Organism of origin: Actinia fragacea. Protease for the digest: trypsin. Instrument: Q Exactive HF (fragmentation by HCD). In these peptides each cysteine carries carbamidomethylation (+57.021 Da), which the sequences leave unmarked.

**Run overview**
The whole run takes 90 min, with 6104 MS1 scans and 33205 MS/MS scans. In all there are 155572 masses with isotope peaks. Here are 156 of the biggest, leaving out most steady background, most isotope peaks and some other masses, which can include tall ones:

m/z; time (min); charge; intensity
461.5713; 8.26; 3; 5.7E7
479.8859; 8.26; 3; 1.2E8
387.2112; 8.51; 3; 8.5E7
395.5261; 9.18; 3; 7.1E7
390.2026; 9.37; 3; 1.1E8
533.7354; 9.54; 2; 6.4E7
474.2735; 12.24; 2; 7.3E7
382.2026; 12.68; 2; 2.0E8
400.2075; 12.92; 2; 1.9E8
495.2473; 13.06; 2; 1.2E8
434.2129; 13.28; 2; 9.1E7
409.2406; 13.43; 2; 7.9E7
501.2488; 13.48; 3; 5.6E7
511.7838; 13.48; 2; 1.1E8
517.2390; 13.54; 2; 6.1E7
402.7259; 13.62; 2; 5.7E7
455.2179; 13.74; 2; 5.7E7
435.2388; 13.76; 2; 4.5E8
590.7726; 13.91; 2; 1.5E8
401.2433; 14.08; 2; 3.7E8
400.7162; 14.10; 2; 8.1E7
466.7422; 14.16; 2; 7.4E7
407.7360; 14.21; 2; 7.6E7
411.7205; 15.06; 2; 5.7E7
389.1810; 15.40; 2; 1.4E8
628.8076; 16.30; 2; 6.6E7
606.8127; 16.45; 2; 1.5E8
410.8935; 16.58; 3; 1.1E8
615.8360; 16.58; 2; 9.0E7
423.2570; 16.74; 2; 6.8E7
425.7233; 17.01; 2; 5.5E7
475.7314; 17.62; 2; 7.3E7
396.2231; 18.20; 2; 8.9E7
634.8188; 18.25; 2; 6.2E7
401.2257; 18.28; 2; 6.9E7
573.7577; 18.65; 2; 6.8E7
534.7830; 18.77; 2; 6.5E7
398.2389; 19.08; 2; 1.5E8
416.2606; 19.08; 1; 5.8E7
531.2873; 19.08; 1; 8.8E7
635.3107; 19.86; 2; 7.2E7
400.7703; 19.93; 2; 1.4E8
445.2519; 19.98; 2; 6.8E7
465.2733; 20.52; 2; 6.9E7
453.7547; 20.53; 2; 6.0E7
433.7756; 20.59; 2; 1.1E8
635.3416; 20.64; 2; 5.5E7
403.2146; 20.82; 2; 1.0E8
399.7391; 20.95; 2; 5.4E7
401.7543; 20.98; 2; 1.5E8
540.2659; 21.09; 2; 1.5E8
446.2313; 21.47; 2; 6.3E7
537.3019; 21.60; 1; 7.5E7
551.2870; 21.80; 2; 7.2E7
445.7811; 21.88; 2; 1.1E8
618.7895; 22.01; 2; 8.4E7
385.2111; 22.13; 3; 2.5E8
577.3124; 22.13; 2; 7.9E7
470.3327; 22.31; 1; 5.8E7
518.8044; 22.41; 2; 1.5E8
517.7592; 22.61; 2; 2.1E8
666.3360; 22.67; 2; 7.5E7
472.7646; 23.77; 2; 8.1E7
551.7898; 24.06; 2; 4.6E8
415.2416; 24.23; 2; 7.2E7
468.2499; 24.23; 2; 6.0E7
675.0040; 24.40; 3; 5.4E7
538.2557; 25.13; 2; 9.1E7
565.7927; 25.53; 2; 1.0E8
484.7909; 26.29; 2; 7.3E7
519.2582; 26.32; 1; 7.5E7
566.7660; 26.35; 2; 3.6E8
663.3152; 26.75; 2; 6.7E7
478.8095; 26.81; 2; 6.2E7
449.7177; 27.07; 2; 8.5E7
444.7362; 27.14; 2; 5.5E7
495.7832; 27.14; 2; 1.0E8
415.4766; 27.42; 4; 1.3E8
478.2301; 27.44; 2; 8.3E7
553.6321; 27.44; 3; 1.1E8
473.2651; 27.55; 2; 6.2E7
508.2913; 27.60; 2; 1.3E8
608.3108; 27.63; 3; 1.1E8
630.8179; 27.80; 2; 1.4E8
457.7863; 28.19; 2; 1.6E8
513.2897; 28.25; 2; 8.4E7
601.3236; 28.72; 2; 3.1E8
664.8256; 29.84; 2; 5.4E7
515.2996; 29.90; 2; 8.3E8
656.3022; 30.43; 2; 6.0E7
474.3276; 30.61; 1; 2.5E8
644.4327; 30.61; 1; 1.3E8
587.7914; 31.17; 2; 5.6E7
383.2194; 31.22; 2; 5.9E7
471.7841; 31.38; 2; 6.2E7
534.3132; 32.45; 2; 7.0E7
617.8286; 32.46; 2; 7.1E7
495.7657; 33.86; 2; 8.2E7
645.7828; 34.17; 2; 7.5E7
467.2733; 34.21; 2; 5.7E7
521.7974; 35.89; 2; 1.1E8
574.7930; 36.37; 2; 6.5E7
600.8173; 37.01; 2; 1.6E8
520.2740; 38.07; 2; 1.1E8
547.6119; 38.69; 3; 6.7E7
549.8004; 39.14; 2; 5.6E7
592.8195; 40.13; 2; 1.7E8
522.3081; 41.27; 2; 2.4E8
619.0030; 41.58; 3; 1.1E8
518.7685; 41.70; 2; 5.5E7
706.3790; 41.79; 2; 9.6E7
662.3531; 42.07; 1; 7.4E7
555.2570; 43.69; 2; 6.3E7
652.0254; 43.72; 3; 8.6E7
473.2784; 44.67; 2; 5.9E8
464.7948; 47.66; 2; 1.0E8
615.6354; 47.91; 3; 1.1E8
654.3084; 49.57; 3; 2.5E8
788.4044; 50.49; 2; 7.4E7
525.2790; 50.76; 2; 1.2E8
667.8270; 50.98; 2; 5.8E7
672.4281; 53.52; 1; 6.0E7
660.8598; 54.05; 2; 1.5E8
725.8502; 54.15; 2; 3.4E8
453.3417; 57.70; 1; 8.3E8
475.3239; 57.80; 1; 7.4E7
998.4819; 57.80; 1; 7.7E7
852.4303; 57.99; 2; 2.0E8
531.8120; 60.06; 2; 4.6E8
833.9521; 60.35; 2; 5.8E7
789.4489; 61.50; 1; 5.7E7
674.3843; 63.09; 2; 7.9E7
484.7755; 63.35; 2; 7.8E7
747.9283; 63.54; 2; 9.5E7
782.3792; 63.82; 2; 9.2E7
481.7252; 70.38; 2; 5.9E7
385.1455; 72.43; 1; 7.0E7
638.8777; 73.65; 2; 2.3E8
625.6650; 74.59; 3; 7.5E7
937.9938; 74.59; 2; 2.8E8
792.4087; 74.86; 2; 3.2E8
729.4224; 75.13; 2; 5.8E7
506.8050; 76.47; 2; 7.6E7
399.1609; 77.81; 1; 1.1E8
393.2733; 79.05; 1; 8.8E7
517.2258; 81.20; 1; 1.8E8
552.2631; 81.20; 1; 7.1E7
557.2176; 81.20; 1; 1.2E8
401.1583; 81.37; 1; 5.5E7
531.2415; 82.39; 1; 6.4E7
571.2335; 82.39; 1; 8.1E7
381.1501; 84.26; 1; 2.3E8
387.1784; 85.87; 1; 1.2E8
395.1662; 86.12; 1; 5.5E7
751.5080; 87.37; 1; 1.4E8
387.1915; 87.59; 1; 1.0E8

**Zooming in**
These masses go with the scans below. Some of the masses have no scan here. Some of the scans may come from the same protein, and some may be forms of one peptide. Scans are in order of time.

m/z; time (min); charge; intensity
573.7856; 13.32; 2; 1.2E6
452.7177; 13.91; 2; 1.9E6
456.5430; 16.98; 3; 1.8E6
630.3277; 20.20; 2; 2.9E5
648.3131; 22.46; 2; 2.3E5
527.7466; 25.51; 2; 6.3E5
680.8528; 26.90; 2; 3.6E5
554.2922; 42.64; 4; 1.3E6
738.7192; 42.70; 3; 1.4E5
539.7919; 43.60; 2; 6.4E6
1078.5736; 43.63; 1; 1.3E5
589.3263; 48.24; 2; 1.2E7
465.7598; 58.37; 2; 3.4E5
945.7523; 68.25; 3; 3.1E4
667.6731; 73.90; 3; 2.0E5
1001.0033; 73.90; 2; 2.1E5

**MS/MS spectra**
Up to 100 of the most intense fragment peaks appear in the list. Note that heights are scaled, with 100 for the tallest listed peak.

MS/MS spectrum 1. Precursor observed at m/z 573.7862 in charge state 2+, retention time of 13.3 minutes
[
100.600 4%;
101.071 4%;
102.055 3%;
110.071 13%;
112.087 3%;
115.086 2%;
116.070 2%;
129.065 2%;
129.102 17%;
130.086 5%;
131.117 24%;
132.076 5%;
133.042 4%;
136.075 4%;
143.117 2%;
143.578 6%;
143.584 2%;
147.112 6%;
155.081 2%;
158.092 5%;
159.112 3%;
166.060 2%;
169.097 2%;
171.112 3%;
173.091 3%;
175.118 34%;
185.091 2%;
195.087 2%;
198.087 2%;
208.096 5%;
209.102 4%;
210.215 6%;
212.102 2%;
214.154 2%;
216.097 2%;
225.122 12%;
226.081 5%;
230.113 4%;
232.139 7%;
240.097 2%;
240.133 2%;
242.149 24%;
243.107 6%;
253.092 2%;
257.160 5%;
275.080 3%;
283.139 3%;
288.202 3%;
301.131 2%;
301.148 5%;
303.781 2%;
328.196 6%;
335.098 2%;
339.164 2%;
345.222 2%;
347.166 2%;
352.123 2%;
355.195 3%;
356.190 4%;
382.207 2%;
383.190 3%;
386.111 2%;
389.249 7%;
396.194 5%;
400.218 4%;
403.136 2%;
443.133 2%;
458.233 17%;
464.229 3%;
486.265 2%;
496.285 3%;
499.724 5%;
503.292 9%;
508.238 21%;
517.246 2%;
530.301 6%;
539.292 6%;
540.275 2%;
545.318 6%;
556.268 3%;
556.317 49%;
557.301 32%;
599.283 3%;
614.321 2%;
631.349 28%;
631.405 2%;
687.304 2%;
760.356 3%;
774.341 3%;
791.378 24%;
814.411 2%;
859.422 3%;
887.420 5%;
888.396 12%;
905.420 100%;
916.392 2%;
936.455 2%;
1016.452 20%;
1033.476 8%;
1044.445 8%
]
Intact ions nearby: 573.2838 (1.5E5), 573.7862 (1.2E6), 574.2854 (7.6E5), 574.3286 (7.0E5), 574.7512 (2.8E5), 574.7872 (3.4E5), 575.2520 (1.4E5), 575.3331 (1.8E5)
Fragment annotation:
905.420	y8
556.317	y5-H2O
175.118	y1
557.301	y5-NH3
631.349	y6
242.149	b2
791.378	y7
508.238	y9-H2O^2
1016.452	y9-NH3
225.122	b2-NH3
888.396	y8-NH3
503.292	y4
1033.476	y9
389.249	y3
328.196	a3
243.107	internal-QN
158.092	y1-NH3
396.194	y7^2
356.190	b3
133.042	Imm-C(cam)
101.071	Imm-Q
400.218	internal-ANTI
288.202	y2
275.080	internal-NC
112.087	Imm-R-NH3
486.265	y4-NH3
214.154	a2
216.097	internal-NT
403.136	internal-QNC
129.065	internal-GA
339.164	b3-NH3
198.087	internal-NT-H2O
614.321	y6-NH3
517.246	y9^2
Interpretation: IQNCGANTIR [0.99]

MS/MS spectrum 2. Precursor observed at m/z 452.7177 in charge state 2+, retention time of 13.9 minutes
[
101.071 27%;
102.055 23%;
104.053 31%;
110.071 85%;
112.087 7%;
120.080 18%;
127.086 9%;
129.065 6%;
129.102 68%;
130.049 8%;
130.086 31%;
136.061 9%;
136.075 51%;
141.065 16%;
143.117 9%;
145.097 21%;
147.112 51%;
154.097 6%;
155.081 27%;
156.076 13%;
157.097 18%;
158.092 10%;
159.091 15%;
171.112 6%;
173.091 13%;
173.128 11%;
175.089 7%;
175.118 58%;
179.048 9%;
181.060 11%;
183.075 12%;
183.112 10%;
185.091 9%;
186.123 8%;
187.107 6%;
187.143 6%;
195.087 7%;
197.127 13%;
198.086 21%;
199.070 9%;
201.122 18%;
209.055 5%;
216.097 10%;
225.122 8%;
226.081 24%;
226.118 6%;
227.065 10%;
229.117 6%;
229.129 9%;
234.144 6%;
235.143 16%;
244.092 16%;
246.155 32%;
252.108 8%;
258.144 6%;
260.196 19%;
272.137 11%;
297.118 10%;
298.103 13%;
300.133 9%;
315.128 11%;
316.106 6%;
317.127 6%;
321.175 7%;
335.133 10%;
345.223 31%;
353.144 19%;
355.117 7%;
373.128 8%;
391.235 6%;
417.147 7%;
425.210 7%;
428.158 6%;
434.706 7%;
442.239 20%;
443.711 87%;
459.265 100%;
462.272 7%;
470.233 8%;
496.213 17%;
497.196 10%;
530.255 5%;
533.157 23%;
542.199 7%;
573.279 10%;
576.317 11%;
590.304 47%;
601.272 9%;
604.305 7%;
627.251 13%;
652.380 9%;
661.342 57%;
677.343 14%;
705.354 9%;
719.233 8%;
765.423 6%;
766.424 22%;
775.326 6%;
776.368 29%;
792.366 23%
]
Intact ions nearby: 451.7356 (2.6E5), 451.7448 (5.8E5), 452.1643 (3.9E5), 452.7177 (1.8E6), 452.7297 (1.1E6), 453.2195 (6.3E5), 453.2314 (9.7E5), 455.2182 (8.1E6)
Fragment annotation:
459.265	y4
443.711	parent-H2O^2
175.118	y1
661.342	y6
590.304	y5
246.155	y2
104.053	Imm-M
345.223	y3
776.368	y7
101.071	a1
226.081	b2-H2O
442.239	y4-NH3
244.092	b2
298.103	b3-NH3
315.128	b3
216.097	a2
158.092	y1-NH3
297.118	b3-H2O
573.279	y5-NH3
227.065	b2-NH3
229.129	y2-NH3
112.087	Imm-R-NH3
542.199	b5-H2O
317.127	internal-AMN
428.158	b4-H2O
Interpretation: QDAMNVAR [0.99]

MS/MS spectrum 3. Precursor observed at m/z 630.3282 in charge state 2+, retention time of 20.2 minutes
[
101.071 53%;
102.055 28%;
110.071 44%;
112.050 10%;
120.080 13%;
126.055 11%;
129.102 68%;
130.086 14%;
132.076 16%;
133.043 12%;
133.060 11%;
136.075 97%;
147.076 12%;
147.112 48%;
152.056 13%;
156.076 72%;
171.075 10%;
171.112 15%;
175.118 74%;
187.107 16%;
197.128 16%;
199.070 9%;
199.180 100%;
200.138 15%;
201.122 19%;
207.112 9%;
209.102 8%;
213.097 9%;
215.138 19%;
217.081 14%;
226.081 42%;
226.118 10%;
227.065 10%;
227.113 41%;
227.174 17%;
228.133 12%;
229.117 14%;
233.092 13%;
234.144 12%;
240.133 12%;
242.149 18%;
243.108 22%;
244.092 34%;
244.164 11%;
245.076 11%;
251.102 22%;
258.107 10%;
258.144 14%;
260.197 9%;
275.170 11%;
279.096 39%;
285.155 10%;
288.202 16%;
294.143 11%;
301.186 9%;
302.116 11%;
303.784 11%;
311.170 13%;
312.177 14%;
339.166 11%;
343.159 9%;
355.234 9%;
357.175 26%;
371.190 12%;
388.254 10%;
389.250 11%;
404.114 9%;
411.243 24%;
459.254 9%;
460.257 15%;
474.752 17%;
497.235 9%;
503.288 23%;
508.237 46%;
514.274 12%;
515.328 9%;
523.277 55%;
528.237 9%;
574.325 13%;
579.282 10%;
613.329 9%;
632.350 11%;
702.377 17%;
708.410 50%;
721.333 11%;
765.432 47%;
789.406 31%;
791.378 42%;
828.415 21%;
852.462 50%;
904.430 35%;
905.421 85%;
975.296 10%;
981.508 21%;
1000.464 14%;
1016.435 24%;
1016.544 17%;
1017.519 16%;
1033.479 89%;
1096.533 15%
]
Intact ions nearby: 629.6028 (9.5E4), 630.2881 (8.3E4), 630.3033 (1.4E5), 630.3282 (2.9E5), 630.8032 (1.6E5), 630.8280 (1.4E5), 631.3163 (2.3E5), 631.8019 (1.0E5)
Compared with scan 1, this peptide measures about 113.08 Da heavier. Recurring here: that scan's y1, y2, y3, y4, y7, y8 and y9. Moved by the same mass: that scan's b2 to 355.234 (b3 here).
Fragment annotation:
199.180	a2
1033.479	y9
905.421	y8
175.118	y1
101.071	Imm-Q
508.237	y9-H2O^2
791.378	y7
503.288	y4
243.108	internal-GAN
227.174	b2
288.202	y2
574.325	y5
133.043	Imm-C(cam)
389.250	y3
355.234	b3
Interpretation: LIQNCGANTIR [0.99]

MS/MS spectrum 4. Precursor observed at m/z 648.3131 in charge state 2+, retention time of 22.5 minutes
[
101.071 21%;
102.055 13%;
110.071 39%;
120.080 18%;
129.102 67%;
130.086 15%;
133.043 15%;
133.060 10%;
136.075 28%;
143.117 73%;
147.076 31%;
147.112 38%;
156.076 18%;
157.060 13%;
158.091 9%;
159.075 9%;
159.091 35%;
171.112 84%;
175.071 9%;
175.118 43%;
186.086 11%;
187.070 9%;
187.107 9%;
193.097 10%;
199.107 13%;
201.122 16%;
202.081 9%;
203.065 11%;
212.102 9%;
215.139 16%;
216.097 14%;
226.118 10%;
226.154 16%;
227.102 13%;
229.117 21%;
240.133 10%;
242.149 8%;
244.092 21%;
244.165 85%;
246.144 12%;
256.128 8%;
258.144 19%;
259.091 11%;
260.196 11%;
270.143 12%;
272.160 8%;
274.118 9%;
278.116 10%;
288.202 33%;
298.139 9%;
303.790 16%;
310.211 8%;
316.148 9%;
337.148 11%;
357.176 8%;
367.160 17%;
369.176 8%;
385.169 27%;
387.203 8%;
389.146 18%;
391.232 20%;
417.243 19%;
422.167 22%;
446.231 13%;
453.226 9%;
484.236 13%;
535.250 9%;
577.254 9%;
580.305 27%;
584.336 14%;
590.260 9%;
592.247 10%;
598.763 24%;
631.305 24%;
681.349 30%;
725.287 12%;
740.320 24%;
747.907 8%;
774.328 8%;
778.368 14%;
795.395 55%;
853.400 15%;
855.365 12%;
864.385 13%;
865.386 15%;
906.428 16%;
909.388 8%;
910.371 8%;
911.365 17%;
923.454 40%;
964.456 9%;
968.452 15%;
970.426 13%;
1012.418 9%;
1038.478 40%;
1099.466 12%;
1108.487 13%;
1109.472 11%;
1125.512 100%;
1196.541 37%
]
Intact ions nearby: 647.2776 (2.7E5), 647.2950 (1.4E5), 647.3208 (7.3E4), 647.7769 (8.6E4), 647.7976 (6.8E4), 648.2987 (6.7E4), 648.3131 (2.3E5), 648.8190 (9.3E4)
Fragment annotation:
1125.512	y9
171.112	b2
143.117	a2
795.395	y6
175.118	y1
923.454	y7
1038.478	y8
1196.541	y10
288.202	y2
681.349	y5
136.075	Imm-Y
580.305	y4
101.071	Imm-Q
417.243	y3
258.144	b3
906.428	y7-NH3
778.368	y6-NH3
102.055	Imm-E
1108.487	y9-NH3
240.133	b3-H2O
453.226	y7-H2O^2
590.260	y10-NH3^2
158.091	y1-NH3
Interpretation: VASDQNTYELR [0.99]

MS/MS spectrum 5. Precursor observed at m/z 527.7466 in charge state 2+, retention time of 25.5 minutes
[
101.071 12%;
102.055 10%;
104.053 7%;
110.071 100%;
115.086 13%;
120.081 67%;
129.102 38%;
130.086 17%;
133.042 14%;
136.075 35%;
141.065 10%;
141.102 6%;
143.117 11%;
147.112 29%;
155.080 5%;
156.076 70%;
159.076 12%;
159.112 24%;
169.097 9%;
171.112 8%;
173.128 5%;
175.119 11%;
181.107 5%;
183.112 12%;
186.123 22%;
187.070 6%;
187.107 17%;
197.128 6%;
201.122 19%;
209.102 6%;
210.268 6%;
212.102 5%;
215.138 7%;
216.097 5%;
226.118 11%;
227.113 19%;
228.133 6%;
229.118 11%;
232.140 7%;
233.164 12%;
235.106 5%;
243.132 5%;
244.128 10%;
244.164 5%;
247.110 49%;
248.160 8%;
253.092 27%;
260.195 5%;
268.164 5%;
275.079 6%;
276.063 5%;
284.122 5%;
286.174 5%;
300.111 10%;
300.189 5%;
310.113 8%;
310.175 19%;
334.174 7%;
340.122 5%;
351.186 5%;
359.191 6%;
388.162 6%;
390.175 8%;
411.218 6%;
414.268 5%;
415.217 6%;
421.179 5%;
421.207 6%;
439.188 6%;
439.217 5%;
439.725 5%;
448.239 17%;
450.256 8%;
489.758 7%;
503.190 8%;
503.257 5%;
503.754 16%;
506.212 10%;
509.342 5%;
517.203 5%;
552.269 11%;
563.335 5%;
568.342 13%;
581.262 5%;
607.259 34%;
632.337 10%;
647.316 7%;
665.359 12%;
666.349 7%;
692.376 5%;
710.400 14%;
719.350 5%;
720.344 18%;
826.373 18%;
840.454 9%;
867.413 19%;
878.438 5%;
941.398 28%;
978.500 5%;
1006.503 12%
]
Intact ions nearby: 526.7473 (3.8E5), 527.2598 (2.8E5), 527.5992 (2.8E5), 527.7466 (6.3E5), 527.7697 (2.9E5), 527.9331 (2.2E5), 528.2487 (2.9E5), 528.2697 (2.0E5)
Fragment annotation:
129.102	y1-H2O
136.075	Imm-Y
147.112	y1
941.398	y7
201.122	a2
310.175	y2
826.373	y6
130.086	y1-NH3
133.042	Imm-C(cam)
229.118	b2
102.055	Imm-E
503.190	b4
666.349	y5
421.207	y3-H2O
439.217	y3
Interpretation: LDCNLEYK [0.95]

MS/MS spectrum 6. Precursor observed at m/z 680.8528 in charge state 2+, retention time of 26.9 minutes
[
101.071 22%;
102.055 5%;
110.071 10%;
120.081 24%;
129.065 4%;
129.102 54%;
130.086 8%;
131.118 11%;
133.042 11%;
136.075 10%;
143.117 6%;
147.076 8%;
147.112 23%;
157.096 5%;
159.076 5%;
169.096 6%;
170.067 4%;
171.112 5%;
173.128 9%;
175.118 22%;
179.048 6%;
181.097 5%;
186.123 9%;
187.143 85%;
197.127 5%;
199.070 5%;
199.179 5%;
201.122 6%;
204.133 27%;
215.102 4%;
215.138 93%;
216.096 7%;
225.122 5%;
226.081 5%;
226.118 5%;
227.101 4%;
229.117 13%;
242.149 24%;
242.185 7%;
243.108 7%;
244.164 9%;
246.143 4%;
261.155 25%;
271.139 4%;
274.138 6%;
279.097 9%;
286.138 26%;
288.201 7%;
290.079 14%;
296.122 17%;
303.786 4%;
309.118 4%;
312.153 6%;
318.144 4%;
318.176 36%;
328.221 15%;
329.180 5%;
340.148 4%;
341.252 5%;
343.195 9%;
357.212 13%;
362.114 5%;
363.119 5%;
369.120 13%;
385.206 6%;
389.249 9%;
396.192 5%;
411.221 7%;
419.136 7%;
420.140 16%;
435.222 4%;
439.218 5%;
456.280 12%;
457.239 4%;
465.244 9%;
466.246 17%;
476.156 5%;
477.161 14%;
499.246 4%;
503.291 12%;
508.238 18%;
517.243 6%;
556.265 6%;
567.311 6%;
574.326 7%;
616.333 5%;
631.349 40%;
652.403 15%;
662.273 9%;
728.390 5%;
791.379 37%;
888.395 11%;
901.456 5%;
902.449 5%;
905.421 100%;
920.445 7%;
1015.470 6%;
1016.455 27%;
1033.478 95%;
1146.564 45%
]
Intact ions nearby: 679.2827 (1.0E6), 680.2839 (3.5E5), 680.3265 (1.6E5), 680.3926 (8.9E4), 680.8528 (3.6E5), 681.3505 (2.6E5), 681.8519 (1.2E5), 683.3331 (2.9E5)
Against scan 3, this peptide measures about 101.05 Da heavier. The peaks in common include that scan's y1, y2, y3, y4, y5, y7, y8 and y9. Moved by the same mass: scan 3's b2 to 328.221 (b3 here), b3 to 456.280 (b4 here).
Fragment annotation:
905.421	y8
1033.478	y9
215.138	b2
187.143	a2
1146.564	y10
631.349	y6
791.379	y7
1016.455	y9-NH3
242.149	internal-IQ
101.071	Imm-Q
175.118	y1
508.238	y9-H2O^2
328.221	b3
456.280	b4
503.291	y4
888.395	y8-NH3
133.042	Imm-C(cam)
389.249	y3
288.201	y2
574.326	y5
243.108	internal-QN
216.096	internal-NT
517.243	y9^2
1015.470	y9-H2O
396.192	y7^2
197.127	b2-H2O
329.180	internal-NTI
129.065	internal-GA
Interpretation: TLIQNCGANTIR [0.99]

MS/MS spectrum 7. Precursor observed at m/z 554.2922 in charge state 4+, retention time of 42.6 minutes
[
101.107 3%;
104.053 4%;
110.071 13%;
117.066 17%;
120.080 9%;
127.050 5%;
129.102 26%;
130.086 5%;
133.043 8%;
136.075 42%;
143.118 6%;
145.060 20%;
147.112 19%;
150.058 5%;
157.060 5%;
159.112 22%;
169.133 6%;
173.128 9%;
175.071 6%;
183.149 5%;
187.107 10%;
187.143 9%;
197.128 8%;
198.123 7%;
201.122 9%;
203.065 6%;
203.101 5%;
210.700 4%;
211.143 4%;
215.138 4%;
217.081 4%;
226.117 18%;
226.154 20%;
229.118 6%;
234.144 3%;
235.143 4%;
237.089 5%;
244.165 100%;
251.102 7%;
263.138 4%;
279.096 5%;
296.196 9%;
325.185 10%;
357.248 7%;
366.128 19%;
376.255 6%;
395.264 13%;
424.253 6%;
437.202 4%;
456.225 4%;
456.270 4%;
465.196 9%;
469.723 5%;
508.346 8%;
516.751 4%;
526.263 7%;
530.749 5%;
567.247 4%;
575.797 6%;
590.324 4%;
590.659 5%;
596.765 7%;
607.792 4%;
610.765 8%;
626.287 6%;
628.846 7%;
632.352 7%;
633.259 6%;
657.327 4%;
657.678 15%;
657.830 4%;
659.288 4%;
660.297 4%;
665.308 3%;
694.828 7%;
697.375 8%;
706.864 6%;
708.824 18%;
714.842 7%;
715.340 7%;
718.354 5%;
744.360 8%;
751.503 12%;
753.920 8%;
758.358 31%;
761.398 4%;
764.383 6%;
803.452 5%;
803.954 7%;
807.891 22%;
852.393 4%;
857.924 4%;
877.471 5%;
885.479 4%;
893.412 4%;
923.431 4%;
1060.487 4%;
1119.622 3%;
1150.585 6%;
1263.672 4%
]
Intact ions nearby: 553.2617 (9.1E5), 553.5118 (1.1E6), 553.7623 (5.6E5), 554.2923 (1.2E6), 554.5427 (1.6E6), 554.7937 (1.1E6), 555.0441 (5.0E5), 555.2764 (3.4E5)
Fragment annotation:
244.165	y2
136.075	Imm-Y
129.102	y1-H2O
145.060	b2
226.154	y2-H2O
366.128	internal-SDY
147.112	y1
226.117	b3-H2O
117.066	a2
657.678	y17^3
395.264	internal-PVVV
110.071	Imm-H
751.503	y7
465.196	internal-VSDY
296.196	internal-PVV
133.043	Imm-C(cam)
697.375	y12^2
753.920	y13^2
508.346	internal-PVVVI
357.248	y3
628.846	y11^2
803.954	y14^2 M+1
376.255	y7^2
127.050	b2-H2O
590.659	y15^3 M+1
803.452	y14^2
130.086	y1-NH3
590.324	y15^3
456.225	internal-CPVV
456.270	y8^2
101.107	Imm-K
1119.622	y10
Interpretation: GSVSDYVIHHAHCPVVVIPK [0.99]

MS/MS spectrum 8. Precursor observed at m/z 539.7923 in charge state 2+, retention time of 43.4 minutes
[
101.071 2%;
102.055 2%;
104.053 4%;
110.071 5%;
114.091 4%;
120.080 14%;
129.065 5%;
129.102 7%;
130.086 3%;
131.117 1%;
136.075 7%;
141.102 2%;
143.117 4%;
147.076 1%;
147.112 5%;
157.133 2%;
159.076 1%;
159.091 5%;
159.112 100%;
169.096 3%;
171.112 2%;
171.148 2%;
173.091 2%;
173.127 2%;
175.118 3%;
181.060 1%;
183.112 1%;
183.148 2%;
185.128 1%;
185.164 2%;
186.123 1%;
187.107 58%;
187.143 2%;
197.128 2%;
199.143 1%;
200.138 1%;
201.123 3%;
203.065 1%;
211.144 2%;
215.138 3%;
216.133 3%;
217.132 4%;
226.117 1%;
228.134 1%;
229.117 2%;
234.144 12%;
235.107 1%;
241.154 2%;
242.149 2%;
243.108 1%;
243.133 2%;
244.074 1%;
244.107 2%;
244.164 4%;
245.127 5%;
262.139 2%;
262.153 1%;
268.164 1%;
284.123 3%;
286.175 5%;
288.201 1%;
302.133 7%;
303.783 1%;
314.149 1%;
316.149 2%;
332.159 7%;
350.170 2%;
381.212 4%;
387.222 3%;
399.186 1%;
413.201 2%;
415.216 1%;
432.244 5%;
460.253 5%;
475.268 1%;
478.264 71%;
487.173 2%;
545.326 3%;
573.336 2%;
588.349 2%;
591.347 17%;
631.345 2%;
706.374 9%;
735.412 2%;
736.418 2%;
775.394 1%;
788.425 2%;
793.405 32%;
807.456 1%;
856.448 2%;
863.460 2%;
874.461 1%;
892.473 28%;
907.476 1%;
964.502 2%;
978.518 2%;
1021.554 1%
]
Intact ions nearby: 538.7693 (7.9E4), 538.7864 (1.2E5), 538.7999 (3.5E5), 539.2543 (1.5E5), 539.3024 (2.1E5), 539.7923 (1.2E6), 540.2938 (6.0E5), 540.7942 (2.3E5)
Fragment annotation:
159.112	a2
478.264	y4
187.107	b2
793.405	y7
892.473	y8
591.347	y5
120.080	Imm-F
234.144	y2
706.374	y6
302.133	internal-VSD
129.102	y1-H2O
332.159	internal-PFS
460.253	y4-H2O
286.175	b3
147.112	y1
245.127	internal-PF
381.212	y3
217.132	internal-PF-CO
284.123	internal-VSD-H2O
201.123	internal-DI-CO
216.133	y2-H2O
130.086	y1-NH3
169.096	b2-H2O
171.148	internal-VV-CO
413.201	internal-SDIP
211.144	internal-IP
229.117	internal-DI
316.149	internal-SDI
573.336	y5-H2O
183.148	internal-IP-CO
775.394	y7-H2O
314.149	internal-PFS-H2O
415.216	internal-VSDI
268.164	b3-H2O
235.107	internal-FS
203.065	internal-SD
874.461	y8-H2O
199.143	internal-VV
Interpretation: SVVSDIPFSK [0.99]

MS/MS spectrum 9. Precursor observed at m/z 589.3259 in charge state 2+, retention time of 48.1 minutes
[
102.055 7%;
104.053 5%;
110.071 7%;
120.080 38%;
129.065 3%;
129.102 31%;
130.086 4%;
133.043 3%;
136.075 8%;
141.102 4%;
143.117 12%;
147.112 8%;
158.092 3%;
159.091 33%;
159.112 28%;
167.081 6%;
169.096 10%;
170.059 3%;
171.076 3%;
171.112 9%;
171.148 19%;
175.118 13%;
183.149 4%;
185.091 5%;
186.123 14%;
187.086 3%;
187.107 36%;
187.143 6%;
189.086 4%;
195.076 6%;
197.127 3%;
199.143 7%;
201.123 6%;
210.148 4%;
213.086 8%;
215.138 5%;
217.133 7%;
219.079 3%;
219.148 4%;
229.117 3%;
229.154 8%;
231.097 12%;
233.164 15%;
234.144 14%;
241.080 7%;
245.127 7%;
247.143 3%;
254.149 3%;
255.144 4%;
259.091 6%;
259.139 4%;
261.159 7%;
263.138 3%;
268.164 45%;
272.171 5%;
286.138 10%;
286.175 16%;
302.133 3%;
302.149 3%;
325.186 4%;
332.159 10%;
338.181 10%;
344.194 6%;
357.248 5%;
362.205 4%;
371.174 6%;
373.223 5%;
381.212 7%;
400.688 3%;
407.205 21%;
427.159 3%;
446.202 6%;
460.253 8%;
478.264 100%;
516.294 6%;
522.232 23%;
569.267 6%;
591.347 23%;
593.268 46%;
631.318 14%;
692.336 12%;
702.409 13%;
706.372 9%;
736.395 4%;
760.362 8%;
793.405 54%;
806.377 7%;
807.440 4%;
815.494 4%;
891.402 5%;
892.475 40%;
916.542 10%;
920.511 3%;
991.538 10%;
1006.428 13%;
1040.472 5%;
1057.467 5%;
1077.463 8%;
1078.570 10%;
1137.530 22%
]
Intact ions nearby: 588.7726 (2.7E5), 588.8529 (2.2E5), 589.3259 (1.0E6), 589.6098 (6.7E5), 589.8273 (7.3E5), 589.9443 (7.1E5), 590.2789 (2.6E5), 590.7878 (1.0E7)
Against scan 8, this peptide measures about 99.07 Da heavier. Shared peaks include that scan's y1, y2, y3, y4, y5, y6, y7 and y8. Moved by the same mass: that scan's b2 to 286.175 (b3 here).
Fragment annotation:
478.264	y4
793.405	y7
268.164	b3-H2O
892.475	y8
120.080	Imm-F
187.107	b2
129.102	y1-H2O
159.112	a2
591.347	y5
171.148	internal-VV-CO
286.175	b3
234.144	y2
332.159	internal-PFS
169.096	b2-H2O
1078.570	y10
991.538	y9
706.372	y6
147.112	y1
460.253	y4-H2O
245.127	internal-PF
217.133	internal-PF-CO
381.212	y3
199.143	internal-VV
201.123	internal-DI-CO
130.086	y1-NH3
302.133	internal-VSD
229.117	internal-DI
Interpretation: VSVVSDIPFSK [0.99]

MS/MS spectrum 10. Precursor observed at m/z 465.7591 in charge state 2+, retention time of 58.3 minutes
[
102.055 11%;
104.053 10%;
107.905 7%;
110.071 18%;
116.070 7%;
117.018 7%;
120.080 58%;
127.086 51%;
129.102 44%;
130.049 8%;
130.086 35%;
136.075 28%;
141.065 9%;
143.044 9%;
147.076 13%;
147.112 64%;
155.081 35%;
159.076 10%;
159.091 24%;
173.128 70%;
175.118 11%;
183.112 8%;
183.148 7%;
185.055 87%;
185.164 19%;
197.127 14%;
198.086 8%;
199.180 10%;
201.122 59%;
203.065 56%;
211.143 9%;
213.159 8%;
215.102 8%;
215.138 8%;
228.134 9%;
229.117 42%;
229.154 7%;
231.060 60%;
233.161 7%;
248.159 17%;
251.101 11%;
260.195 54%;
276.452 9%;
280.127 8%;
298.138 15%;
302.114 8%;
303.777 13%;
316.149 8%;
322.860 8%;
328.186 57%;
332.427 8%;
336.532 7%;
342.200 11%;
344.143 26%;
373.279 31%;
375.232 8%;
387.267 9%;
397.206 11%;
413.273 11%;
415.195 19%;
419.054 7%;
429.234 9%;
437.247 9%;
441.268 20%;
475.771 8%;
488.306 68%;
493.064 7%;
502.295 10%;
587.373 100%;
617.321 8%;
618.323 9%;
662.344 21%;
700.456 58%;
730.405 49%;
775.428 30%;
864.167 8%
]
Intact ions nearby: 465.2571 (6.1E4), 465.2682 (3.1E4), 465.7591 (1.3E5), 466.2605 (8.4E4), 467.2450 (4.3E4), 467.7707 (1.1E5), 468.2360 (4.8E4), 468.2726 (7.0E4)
Fragment annotation:
587.373	y5
488.306	y4
147.112	y1
231.060	b2
700.456	y6
328.186	internal-DLV
203.065	a2
260.195	y2
129.102	y1-H2O
130.086	y1-NH3
373.279	y3
344.143	b3
441.268	internal-LVDI
342.200	internal-DIL
316.149	a3
Interpretation: DDLVDILK [0.99]

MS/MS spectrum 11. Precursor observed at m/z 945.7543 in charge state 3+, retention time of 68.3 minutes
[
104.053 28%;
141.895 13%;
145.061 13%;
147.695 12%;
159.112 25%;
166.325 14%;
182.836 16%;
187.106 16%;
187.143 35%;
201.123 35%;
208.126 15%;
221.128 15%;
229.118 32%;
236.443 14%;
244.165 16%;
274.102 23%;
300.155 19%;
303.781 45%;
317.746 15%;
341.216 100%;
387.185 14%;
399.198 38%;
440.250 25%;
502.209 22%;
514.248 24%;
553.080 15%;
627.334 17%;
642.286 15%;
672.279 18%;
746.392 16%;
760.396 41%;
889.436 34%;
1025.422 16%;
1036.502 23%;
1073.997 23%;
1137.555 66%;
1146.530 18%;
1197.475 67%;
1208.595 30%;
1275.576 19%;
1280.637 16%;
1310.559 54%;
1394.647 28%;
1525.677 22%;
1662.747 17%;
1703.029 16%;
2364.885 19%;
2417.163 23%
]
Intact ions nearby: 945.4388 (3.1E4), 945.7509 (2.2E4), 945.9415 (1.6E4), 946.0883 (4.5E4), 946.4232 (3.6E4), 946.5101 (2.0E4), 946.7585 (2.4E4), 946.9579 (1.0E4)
Fragment annotation:
1197.475	b11
1137.555	y9
1310.559	b12
760.396	y6
399.198	y3
889.436	y7
1208.595	y10
104.053	Imm-M
1394.647	y12
159.112	a2
1036.502	y8
1525.677	y13
187.106	b2
1025.422	b9
Interpretation: SVDCTHPVEDGIMDAATFETFLHDK [0.90]

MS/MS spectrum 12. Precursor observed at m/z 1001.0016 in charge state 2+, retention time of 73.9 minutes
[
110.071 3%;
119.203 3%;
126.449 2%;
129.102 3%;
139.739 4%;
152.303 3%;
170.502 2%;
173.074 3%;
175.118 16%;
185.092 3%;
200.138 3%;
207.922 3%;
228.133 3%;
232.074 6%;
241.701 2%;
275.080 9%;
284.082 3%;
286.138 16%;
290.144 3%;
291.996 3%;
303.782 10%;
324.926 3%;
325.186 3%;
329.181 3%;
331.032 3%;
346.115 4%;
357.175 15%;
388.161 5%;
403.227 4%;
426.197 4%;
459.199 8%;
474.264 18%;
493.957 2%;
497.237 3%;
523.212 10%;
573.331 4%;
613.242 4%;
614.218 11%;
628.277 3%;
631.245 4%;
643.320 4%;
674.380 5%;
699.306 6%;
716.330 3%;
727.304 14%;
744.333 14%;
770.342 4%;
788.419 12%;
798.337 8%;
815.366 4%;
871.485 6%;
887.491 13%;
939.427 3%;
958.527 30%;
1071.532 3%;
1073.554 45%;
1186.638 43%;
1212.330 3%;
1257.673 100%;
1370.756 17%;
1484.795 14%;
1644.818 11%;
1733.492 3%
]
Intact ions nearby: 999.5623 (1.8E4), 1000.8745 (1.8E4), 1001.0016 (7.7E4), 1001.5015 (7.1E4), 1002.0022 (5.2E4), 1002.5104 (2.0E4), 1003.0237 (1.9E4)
Fragment annotation:
1257.673	y12
1073.554	y10
1186.638	y11
958.527	y9
474.264	y4
1370.756	y13
175.118	y1
286.138	b3
357.175	b4
744.333	b7
1484.795	y14
727.304	b7-NH3
887.491	y8
788.419	y7
1644.818	y15
614.218	b6-NH3
275.080	internal-CN
459.199	internal-LACN
798.337	b8-NH3
232.074	internal-AC
674.380	y6
388.161	internal-CNI
403.227	y3
346.115	internal-ACN
631.245	b6
573.331	y5
815.366	b8
613.242	b6-H2O
329.181	a4
290.144	y2
228.133	internal-NI
200.138	internal-NI-CO
Interpretation: GDLACNIALDAVNTVALDR [0.99]

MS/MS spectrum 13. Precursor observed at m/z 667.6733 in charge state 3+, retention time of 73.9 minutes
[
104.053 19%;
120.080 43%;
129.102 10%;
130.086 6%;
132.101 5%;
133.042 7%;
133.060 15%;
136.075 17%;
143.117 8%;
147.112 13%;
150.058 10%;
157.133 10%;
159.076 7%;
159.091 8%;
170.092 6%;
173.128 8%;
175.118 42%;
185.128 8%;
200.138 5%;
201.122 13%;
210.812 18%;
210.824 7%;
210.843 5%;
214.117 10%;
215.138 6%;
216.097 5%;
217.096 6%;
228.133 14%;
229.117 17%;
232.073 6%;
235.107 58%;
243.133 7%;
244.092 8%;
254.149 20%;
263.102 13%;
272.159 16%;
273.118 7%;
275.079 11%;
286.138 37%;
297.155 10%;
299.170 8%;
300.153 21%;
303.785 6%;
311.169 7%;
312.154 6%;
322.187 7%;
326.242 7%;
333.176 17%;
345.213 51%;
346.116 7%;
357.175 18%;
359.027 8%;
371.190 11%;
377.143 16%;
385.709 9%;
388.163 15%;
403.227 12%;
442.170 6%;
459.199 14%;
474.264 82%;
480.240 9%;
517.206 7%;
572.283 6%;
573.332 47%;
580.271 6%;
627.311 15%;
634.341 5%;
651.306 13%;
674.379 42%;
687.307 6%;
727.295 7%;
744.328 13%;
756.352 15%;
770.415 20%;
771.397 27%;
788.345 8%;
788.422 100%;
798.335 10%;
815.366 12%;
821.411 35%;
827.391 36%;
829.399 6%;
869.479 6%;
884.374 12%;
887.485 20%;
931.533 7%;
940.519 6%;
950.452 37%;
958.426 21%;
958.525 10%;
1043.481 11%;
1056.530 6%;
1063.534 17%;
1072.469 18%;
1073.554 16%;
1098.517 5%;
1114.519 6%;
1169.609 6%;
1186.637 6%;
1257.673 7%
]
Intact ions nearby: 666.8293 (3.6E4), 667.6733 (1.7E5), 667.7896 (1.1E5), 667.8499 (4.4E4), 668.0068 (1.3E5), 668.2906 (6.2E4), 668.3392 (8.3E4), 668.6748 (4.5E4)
The same neutral mass as scan 12, in a different charge state and at about the same time. Recurring here: scan 12's y5, y6, y7, y8, y9, y10, y11 and y12.
Fragment annotation:
788.422	y7
474.264	y4
573.332	y5
175.118	y1
674.379	y6
286.138	b3
771.397	y7-NH3
300.153	internal-DLA
770.415	y7-H2O
254.149	internal-TVA-H2O
887.485	y8
357.175	b4
272.159	internal-TVA
1073.554	y10
388.163	internal-CNI
459.199	internal-LACN
744.328	b7
403.227	y3
815.366	b8
1043.481	b10
371.190	internal-ALDA
958.525	y9
798.335	b8-NH3
385.709	y7-H2O^2
299.170	internal-NIA
273.118	y2-NH3
346.116	internal-ACN
1257.673	y12
133.042	Imm-C(cam)
517.206	b5
1114.519	b11
869.479	y8-H2O
1169.609	y11-NH3
1186.637	y11
1056.530	y10-NH3
940.519	y9-H2O
Interpretation: GDLACNIALDAVNTVALDR [0.99]

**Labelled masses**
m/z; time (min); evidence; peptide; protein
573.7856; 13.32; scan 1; IQNCGANTIR; T-complex protein 1 subunit gamma (A0A6P8IY04)
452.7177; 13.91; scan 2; QDAMNVAR; T-complex protein 1 subunit gamma (A0A6P8IY04)
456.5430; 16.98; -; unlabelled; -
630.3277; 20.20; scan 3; LIQNCGANTIR; T-complex protein 1 subunit gamma (A0A6P8IY04)
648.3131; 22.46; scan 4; VASDQNTYELR; Large ribosomal subunit protein eL22 (A0A6P8IIW2)
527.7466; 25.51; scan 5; LDCNLEYK; T-complex protein 1 subunit gamma (A0A6P8IY04)
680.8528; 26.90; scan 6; TLIQNCGANTIR; T-complex protein 1 subunit gamma (A0A6P8IY04)
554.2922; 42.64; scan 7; GSVSDYVIHHAHCPVVVIPK; Uncharacterized protein LOC116287466 (A0A6P8H327)
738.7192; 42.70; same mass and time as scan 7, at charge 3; GSVSDYVIHHAHCPVVVIPK; Uncharacterized protein LOC116287466 (A0A6P8H327)
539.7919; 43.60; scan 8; SVVSDIPFSK; Large ribosomal subunit protein eL22 (A0A6P8IIW2)
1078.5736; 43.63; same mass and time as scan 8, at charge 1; SVVSDIPFSK; Large ribosomal subunit protein eL22 (A0A6P8IIW2)
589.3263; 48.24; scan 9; VSVVSDIPFSK; Large ribosomal subunit protein eL22 (A0A6P8IIW2)
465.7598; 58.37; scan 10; DDLVDILK; T-complex protein 1 subunit gamma (A0A6P8IY04)
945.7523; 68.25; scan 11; SVDCTHPVEDGIMDAATFETFLHDK; Large ribosomal subunit protein eL22 (A0A6P8IIW2)
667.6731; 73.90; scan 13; GDLACNIALDAVNTVALDR; T-complex protein 1 subunit gamma (A0A6P8IY04)
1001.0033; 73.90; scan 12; GDLACNIALDAVNTVALDR; T-complex protein 1 subunit gamma (A0A6P8IY04)

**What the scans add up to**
- Scans 1, 2, 3, 5, 6, 10, 12 and 13: 7 peptides of T-complex protein 1 subunit gamma (LOC116306122, A0A6P8IY04, Actinia tenebrosa). These scans cover residues 127-134, 166-184, 238-245, 389-396 and 447-458 of its 541 residues.
- Scans 4, 8, 9 and 11: 4 peptides of Large ribosomal subunit protein eL22 (LOC116301760, A0A6P8IIW2, Actinia tenebrosa). These scans cover residues 19-43, 66-76 and 99-109 of its 126 residues.